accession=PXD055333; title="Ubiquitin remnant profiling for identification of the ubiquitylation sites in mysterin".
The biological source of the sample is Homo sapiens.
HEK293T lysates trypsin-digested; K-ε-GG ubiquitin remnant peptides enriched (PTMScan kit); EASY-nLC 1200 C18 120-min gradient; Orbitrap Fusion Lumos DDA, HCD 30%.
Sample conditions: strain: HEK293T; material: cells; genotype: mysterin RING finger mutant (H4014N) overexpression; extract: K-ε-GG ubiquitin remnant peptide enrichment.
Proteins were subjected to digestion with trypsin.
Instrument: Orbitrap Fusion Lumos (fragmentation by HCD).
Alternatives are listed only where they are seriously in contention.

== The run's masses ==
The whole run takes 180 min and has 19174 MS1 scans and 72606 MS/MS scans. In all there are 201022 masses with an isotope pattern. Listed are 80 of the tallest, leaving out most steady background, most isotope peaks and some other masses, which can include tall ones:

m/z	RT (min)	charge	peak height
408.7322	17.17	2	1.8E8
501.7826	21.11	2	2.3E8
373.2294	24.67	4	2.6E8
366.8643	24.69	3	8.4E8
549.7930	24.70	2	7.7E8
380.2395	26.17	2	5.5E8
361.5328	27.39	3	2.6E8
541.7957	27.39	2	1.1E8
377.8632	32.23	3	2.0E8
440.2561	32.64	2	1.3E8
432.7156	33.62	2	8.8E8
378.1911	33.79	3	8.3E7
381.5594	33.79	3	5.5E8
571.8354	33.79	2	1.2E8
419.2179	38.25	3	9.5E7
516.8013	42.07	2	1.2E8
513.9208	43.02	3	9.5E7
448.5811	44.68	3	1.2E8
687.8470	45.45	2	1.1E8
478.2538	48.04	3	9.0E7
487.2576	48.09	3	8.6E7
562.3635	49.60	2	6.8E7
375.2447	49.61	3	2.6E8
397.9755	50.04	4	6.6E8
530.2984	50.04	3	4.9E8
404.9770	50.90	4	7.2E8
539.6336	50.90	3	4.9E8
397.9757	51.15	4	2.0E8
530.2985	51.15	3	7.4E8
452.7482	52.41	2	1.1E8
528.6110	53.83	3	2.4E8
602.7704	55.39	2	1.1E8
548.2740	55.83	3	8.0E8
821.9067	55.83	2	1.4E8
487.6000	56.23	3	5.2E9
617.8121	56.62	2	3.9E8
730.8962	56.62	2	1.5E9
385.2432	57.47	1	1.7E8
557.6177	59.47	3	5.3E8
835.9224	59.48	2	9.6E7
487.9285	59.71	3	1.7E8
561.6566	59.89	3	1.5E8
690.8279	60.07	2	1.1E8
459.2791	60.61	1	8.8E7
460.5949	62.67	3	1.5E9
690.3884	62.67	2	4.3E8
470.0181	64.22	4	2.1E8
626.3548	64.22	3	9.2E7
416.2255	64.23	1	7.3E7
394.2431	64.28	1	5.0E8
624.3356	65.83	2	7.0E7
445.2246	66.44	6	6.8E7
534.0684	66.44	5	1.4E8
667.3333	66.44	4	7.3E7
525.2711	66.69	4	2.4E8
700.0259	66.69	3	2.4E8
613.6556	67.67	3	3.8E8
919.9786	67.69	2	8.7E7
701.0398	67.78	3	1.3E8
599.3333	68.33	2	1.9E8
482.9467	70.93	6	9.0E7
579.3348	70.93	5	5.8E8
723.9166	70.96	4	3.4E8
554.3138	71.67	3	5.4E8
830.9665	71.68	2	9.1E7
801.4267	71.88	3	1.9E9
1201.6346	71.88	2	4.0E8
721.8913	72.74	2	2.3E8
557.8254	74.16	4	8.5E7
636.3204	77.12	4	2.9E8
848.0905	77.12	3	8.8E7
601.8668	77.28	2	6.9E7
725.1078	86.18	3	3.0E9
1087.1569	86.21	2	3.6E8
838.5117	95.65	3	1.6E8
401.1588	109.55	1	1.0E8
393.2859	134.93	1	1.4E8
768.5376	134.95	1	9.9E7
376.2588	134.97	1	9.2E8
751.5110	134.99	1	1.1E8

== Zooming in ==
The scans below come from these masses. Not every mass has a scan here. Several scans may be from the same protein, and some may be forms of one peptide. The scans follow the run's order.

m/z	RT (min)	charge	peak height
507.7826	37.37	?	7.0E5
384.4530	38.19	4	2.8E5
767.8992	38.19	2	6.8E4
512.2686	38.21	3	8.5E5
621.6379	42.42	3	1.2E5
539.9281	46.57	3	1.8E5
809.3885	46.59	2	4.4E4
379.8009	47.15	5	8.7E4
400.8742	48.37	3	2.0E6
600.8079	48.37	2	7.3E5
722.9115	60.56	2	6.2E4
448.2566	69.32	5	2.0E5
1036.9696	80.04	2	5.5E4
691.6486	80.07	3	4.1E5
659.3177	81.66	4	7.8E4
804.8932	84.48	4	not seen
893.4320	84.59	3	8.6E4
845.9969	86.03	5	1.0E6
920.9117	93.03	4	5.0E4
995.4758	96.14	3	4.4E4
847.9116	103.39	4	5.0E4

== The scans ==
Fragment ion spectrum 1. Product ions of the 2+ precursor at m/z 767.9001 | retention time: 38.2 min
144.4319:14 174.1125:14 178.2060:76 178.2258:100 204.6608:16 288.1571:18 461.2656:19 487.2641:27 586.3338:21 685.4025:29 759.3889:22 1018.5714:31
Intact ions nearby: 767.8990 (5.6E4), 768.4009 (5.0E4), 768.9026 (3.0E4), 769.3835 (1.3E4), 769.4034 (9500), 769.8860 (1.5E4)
Ions assigned: 1018.57 (y10); 685.40 (y7); 487.26 (y5); 759.39 (p-NH3++); 586.33 (y6); 461.27 (y9++)
Call: K[GG]NC[Carbamidomethyl]PHVVVGTPGR, 0.90

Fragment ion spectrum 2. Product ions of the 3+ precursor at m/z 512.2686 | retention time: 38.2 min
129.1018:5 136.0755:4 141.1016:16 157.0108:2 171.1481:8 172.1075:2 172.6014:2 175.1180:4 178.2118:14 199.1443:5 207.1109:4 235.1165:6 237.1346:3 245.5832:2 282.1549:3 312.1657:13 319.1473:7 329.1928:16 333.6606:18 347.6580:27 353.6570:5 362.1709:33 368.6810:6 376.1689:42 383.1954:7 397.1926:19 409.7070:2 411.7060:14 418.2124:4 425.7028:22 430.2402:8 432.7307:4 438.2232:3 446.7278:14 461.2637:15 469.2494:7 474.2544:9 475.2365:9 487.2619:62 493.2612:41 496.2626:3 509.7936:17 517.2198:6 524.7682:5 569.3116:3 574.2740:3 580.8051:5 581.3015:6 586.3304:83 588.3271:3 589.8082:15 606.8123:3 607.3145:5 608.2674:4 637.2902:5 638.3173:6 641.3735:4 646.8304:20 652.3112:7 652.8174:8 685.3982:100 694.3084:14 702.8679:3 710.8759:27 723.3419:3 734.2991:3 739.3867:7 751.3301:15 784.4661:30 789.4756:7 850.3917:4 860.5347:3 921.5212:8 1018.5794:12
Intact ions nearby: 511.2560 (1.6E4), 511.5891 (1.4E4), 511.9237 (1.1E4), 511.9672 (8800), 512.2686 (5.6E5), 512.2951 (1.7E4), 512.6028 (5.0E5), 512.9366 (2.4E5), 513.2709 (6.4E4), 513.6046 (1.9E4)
Same neutral mass as scan 1, at another charge and at about the same time. The peaks in common include that scan's y5, y6, y7, y9++ and y10.
Ions assigned: 685.40 (y7); 586.33 (y6); 487.26 (y5); 376.17 (b5++); 784.47 (y8); 425.70 (b6++); 646.83 (y12++); 509.79 (y10++); 329.19 (y3); 751.33 (b5); 589.81 (y11++); 461.26 (y9++); 312.17 (y3-NH3); 1018.58 (y10); 475.24 (b7++); 430.24 (y4); 171.15 (int VV-CO); 921.52 (y9); 469.25 (y5-H2O); 581.30 (y11-H2O++ isotope); 235.12 (int PH); 517.22 (b3); 638.32 (y12-NH3++); 199.14 (int VV); 524.77 (b8++); 580.81 (y11-H2O++); 175.12 (y1); 207.11 (y4-NH3++); 850.39 (b6); 734.30 (b5-NH3); 237.13 (int HV)
Call: K[GG]NC[Carbamidomethyl]PHVVVGTPGR, 0.99

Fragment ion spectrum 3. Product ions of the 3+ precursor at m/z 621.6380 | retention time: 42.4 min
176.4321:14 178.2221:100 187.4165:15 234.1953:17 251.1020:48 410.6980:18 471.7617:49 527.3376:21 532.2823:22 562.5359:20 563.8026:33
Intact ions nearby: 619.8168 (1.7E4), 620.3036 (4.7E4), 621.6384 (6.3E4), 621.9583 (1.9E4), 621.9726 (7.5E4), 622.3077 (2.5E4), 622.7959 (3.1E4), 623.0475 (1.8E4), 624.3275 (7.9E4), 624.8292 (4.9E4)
Ions assigned: 471.76 (y9++); 251.10 (a2); 563.80 (y11++); 532.28 (y6)
Call: DYAAQTSPSPK[GG]AGAATGR, 0.60

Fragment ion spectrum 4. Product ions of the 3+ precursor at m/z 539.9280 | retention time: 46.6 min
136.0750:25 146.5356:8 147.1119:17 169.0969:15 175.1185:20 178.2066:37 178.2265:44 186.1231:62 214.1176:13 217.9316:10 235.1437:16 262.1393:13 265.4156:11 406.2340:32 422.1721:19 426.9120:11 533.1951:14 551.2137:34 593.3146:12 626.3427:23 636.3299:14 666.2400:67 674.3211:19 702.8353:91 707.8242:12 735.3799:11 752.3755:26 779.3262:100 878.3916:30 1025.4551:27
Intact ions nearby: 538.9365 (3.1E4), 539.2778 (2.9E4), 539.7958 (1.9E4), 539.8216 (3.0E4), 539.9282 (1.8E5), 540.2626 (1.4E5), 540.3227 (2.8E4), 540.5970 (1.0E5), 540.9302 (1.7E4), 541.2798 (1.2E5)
Ions assigned: 779.33 (y6); 702.84 (y10++); 666.24 (y5); 186.12 (a2); 551.21 (y4); 878.39 (y7); 1025.46 (y8); 752.38 (y11++); 626.34 (int VK[GG]HF); 422.17 (y3); 147.11 (y1); 533.20 (y4-H2O); 262.14 (y2); 214.12 (b2); 593.31 (b4)
Call: NVK[GG]HFVLDEC[Carbamidomethyl]DK, 0.99

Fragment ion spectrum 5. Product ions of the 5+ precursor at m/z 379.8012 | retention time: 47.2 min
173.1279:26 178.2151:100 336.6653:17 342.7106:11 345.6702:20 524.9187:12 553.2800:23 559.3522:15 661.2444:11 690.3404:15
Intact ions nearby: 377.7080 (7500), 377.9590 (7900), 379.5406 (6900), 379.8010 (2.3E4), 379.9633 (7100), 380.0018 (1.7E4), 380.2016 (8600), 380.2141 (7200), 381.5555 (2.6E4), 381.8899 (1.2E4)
Ions assigned: 553.28 (y5); 345.67 (y6++); 336.67 (y6-H2O++); 690.34 (y6)
Call: K[GG]DIKGSYVSIHSSGFR, 0.30 or KDIK[GG]GSYVSIHSSGFR, 0.25
Localization is not certain.

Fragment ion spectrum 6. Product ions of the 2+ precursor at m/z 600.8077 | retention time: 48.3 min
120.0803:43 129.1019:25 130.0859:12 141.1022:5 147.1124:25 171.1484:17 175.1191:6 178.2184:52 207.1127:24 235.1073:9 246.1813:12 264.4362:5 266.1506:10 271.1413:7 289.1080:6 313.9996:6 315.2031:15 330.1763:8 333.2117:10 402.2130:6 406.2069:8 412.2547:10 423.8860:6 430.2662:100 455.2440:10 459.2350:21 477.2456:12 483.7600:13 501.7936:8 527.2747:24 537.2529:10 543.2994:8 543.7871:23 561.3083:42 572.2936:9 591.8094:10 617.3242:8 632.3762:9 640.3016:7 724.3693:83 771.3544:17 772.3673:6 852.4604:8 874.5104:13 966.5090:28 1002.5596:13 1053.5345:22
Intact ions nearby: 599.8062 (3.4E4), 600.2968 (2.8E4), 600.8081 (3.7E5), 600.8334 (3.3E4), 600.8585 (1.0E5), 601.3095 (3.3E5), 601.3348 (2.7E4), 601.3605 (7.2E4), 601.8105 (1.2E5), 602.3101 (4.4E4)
Ions assigned: 430.27 (y4); 724.37 (y6); 120.08 (immonium F); 561.31 (y5); 966.51 (y7); 147.11 (y1); 129.10 (y1-H2O); 207.11 (a2); 527.27 (y8++); 1053.53 (y8); 459.24 (b3-H2O); 771.35 (b5); 315.20 (y3-H2O); 483.76 (y7++); 477.25 (b3); 130.09 (y1-NH3); 246.18 (y2); 333.21 (y3); 537.25 (int K[GG]YM); 591.81 (p-H2O++); 412.25 (y4-H2O); 235.11 (b2); 543.30 (y5-H2O); 406.21 (int K[GG]Y); 330.18 (int SK[GG]); 640.30 (b4)
Call: FSK[GG]YMPSVK, 0.99

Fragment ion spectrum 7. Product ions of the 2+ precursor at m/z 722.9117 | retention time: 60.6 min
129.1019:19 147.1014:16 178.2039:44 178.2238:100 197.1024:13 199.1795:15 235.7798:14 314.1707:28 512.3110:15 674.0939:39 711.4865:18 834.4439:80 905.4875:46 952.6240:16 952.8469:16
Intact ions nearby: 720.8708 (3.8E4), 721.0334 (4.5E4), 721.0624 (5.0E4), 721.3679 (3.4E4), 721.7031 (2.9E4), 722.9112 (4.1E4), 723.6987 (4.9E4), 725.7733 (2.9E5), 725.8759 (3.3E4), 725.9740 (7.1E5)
Ions assigned: 834.44 (y7); 905.49 (y8); 314.17 (b3); 129.10 (y1-H2O)
Call: VVDLLAPYAK[GG]GGK, 0.85

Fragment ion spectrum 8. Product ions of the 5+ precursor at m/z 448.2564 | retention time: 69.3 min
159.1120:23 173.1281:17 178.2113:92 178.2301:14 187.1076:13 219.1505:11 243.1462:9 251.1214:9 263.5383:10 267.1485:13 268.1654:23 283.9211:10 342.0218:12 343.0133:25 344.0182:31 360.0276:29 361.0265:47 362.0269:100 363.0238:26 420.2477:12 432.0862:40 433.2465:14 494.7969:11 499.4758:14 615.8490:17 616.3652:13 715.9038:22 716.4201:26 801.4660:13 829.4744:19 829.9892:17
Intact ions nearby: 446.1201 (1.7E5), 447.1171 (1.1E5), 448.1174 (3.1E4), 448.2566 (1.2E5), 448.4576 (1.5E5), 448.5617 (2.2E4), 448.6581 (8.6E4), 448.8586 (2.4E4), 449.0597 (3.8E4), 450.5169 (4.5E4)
Ions assigned: 268.17 (b3-H2O); 159.11 (a2); 715.90 (y11++); 829.47 (y14++); 615.85 (y9++); 433.25 (b4); 187.11 (b2)
Call: VSVFFGGLSIKK[GG]DEEVLKK, 0.35 or VSVFFGGLSIK[GG]KDEEVLKK, 0.35 or VSVFFGGLSIKKDEEVLK[GG]K, 0.15
Localization is not certain.

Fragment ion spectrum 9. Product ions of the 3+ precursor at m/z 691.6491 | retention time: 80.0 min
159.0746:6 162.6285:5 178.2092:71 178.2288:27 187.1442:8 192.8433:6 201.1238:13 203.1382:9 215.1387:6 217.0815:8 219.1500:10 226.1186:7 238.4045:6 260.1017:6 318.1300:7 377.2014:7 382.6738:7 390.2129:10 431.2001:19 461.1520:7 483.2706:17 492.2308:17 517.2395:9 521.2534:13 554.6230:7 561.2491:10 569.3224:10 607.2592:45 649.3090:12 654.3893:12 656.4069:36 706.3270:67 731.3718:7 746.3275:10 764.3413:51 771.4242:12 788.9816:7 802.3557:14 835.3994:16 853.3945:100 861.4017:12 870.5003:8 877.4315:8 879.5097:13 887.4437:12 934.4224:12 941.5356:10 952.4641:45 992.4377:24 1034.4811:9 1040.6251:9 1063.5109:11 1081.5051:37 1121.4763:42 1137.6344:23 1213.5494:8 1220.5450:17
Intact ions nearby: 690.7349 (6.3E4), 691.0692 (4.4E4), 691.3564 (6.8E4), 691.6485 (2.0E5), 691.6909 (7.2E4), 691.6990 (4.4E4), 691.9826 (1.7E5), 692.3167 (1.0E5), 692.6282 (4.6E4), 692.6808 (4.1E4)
Ions assigned: 853.39 (y7); 706.33 (y6); 764.34 (b5); 952.46 (y8); 607.26 (y5); 1121.48 (b8); 1081.51 (y9); 992.44 (b7); 431.20 (b6++); 1220.55 (b9); 492.23 (y4); 521.25 (b3); 649.31 (b4); 746.33 (b5-H2O); 390.21 (b2); 461.15 (int DDET); 382.67 (b5++); 377.20 (y3)
Call: K[GG]FMQDPMEVFVDDETK, 0.99

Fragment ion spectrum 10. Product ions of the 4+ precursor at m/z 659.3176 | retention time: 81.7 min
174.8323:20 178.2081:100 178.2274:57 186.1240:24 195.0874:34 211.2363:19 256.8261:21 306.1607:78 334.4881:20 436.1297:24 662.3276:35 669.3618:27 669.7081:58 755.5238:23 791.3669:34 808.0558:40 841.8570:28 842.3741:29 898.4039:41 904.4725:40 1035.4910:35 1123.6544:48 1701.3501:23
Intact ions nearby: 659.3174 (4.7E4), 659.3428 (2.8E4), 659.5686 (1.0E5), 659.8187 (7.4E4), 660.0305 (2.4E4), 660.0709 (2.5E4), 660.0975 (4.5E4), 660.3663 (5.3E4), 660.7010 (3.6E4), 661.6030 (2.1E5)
Ions assigned: 306.16 (y2); 898.40 (y14++); 904.47 (y7); 1035.49 (y8); 662.33 (y5); 791.37 (y6); 841.86 (y13++); 186.12 (a2)
Call: NVK[GG]HFVLDEC[Carbamidomethyl]DKMLEQLDMR, 0.90

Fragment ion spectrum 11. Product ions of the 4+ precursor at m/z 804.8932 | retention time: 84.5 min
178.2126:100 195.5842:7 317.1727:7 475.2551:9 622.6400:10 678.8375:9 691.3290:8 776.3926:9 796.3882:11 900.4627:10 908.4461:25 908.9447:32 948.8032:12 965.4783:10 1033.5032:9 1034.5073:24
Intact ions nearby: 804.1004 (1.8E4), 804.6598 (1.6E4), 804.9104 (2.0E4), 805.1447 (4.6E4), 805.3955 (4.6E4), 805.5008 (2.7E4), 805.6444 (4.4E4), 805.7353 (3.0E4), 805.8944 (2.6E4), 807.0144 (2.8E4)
Ions assigned: 908.94 (y16++ isotope); 908.45 (y16++); 1034.51 (y9); 475.26 (y4); 691.33 (y6)
Call: K[GG]MDEYVASLHLPTFDAHLTELTDEQAK, 0.60

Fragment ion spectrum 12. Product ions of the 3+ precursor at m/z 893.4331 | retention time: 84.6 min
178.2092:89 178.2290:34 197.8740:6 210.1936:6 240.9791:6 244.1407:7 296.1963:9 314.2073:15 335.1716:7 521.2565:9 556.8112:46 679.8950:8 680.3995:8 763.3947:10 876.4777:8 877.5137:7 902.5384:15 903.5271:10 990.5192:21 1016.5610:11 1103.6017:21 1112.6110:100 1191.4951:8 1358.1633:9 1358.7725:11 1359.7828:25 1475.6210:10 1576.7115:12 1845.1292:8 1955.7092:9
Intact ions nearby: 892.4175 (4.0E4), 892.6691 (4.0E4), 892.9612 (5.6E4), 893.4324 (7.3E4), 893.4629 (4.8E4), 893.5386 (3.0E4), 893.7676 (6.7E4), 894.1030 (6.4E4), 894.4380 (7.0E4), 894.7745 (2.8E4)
Ions assigned: 1103.60 (y9); 990.52 (y8); 763.39 (y6); 1475.62 (b13); 521.26 (y5); 876.48 (y7)
Call: EGNDLYHEMIESGVINLK[GG]DATSK as its M+1 isotope, 0.90

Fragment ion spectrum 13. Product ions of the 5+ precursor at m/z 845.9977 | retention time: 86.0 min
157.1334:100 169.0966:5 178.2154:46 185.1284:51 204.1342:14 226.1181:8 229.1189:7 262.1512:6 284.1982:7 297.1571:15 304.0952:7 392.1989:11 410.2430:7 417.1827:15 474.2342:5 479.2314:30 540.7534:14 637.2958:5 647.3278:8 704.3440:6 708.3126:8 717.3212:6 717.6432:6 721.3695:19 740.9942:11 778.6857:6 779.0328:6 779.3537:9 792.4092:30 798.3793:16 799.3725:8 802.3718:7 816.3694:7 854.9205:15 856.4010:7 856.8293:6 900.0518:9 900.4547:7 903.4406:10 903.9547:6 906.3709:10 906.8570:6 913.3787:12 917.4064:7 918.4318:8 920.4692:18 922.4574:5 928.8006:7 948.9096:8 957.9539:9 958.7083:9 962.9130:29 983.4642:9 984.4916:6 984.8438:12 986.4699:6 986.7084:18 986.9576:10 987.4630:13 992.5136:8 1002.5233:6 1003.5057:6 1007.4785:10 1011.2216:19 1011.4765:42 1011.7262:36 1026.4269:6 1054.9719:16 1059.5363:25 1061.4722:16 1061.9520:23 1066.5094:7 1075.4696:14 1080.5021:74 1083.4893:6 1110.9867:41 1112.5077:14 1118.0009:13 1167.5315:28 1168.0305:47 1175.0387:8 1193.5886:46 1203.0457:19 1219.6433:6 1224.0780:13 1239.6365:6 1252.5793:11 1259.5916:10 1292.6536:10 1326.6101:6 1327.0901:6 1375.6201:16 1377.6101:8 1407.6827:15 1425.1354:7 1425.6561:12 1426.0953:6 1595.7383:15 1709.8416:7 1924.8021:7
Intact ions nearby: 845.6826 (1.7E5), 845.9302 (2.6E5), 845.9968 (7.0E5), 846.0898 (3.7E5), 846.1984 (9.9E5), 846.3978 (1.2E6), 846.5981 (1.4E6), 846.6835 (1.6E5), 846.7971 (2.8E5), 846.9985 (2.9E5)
Ions assigned: 157.13 (a2); 1080.50 (y9); 185.13 (b2); 1168.03 (b20++ isotope); 1193.59 (y10); 479.23 (y5); 792.41 (y7); 1167.53 (b20++); 1059.54 (y19++); 1203.05 (b21++); 721.37 (y6); 920.47 (y8); 798.38 (y14++); 1054.97 (b18++); 1595.74 (y14); 297.16 (int PQA); 1407.68 (y12); 854.92 (y15++); 417.18 (int LGMD); 540.75 (y9++); 204.13 (y2); 392.20 (y4); 903.44 (y8-NH3); 1292.65 (y11); 1259.59 (b22++); 226.12 (int PQ); 802.37 (b21+++); 410.24 (int IPQA); 284.20 (b3); 229.12 (int EV); 1066.51 (y28+++); 704.34 (y12++); 778.69 (b20+++)
Call: AIVDC[Carbamidomethyl]GFEHPSEVQHEC[Carbamidomethyl]IPQAILGMDVLC[Carbamidomethyl]QAK[GG]SGMGK, 0.99

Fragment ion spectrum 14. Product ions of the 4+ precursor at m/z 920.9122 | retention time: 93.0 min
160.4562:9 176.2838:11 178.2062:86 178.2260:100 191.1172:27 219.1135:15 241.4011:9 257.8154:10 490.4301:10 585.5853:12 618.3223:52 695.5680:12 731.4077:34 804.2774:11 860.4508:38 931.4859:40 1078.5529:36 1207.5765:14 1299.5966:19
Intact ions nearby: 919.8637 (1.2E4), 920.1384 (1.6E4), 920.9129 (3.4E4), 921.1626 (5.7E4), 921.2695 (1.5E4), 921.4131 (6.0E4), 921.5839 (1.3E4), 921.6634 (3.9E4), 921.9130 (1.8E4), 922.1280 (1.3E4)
Ions assigned: 618.32 (y5); 931.49 (y8); 860.45 (y7); 1078.55 (y9); 731.41 (y6); 191.12 (a2); 219.11 (b2)
Call: AFVDNYGVAMEMAEK[GG]C[Carbamidomethyl]C[Carbamidomethyl]QANAQFAEISENLR, 0.60

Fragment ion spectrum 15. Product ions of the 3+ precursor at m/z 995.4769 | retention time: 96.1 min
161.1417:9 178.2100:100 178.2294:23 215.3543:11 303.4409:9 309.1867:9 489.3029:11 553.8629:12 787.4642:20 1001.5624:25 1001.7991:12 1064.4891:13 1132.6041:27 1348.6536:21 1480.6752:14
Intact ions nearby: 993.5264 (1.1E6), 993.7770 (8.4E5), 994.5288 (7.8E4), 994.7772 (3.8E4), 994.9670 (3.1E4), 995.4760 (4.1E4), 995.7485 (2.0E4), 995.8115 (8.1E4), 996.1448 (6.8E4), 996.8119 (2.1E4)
Ions assigned: 1132.60 (y11); 1001.56 (y10); 787.46 (y8); 489.30 (y5)
Call: AAFDVNNK[GG]DVSVMMSEMDVNAIAGTLK, 0.60

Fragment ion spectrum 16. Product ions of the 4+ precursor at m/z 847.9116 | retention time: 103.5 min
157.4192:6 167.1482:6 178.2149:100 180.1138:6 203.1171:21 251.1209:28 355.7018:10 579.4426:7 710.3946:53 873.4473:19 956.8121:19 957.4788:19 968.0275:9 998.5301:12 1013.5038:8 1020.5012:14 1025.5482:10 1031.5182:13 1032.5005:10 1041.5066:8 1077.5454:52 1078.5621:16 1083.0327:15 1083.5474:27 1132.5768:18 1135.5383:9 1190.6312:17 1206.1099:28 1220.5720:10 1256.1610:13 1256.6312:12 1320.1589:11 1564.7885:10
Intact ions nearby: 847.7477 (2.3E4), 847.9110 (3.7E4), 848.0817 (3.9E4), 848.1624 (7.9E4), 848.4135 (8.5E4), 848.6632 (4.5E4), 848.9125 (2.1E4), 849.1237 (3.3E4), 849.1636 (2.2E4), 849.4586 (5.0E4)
Ions assigned: 1206.11 (y19++); 251.12 (a2); 1132.58 (y18++); 1083.03 (y17++); 998.53 (y8); 1320.16 (y21++); 1025.55 (y16++); 968.03 (y15++)
Call: FMQDPMEVFVDDETK[GG]LTLHGLQQYYVK, 0.55 or FMQDPMEVFVDDETKLTLHGLQQYYVK[GG], 0.30
Localization is not certain.

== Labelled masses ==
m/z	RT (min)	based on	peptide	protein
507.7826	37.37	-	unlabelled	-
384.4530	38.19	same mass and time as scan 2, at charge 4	K[GG]NC[Carbamidomethyl]PHVVVGTPGR	DDX39A
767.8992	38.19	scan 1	K[GG]NC[Carbamidomethyl]PHVVVGTPGR	DDX39A
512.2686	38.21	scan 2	K[GG]NC[Carbamidomethyl]PHVVVGTPGR	DDX39A
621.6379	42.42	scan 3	DYAAQTSPSPK[GG]AGAATGR (uncertain)	ATP5F1B, if the peptide is right
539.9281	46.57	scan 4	NVK[GG]HFVLDEC[Carbamidomethyl]DK	DDX39A
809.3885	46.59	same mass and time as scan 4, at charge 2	NVK[GG]HFVLDEC[Carbamidomethyl]DK	DDX39A
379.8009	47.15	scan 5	K[GG]DIKGSYVSIHSSGFR (only a guess)	DDX39A, if the peptide is right
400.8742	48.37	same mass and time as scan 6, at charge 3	FSK[GG]YMPSVK	DDX39A
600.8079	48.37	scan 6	FSK[GG]YMPSVK	DDX39A
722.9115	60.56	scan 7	VVDLLAPYAK[GG]GGK	ATP5F1B
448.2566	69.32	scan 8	VSVFFGGLSIKK[GG]DEEVLKK (site uncertain)	DDX39A
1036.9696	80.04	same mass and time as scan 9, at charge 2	K[GG]FMQDPMEVFVDDETK	DDX39A
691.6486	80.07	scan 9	K[GG]FMQDPMEVFVDDETK	DDX39A
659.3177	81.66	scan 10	NVK[GG]HFVLDEC[Carbamidomethyl]DKMLEQLDMR	DDX39A
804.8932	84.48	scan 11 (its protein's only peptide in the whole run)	K[GG]MDEYVASLHLPTFDAHLTELTDEQAK (uncertain)	AHCYL2, if the peptide is right (rests on one peptide)
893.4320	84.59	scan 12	EGNDLYHEMIESGVINLK[GG]DATSK as its M+1 isotope	ATP5F1B
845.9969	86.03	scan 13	AIVDC[Carbamidomethyl]GFEHPSEVQHEC[Carbamidomethyl]IPQAILGMDVLC[Carbamidomethyl]QAK[GG]SGMGK	DDX39A (or a close relative)
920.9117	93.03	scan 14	AFVDNYGVAMEMAEK[GG]C[Carbamidomethyl]C[Carbamidomethyl]QANAQFAEISENLR (uncertain)	BCR, if the peptide is right
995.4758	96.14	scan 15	AAFDVNNK[GG]DVSVMMSEMDVNAIAGTLK (uncertain)	BCR, if the peptide is right
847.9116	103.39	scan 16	FMQDPMEVFVDDETK[GG]LTLHGLQQYYVK (site uncertain)	DDX39A

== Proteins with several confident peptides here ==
- Scans 1, 2, 4, 6, 8, 9, 10, 13 and 16: 8 peptides of ATP-dependent RNA helicase DDX39A (DDX39A, O00148). These scans cover residues 58-94, 135-174, 188-207 and 240-267 of its 427 residues. 1 of the peptides could also come from a close relative. Scan 5 may belong here too.
- Scans 7 and 12: 2 peptides of ATP synthase F(1) complex subunit beta, mitochondrial (ATP5F1B, P06576). These scans cover residues 189-201 and 242-264 of its 529 residues. Scan 3 may belong here too.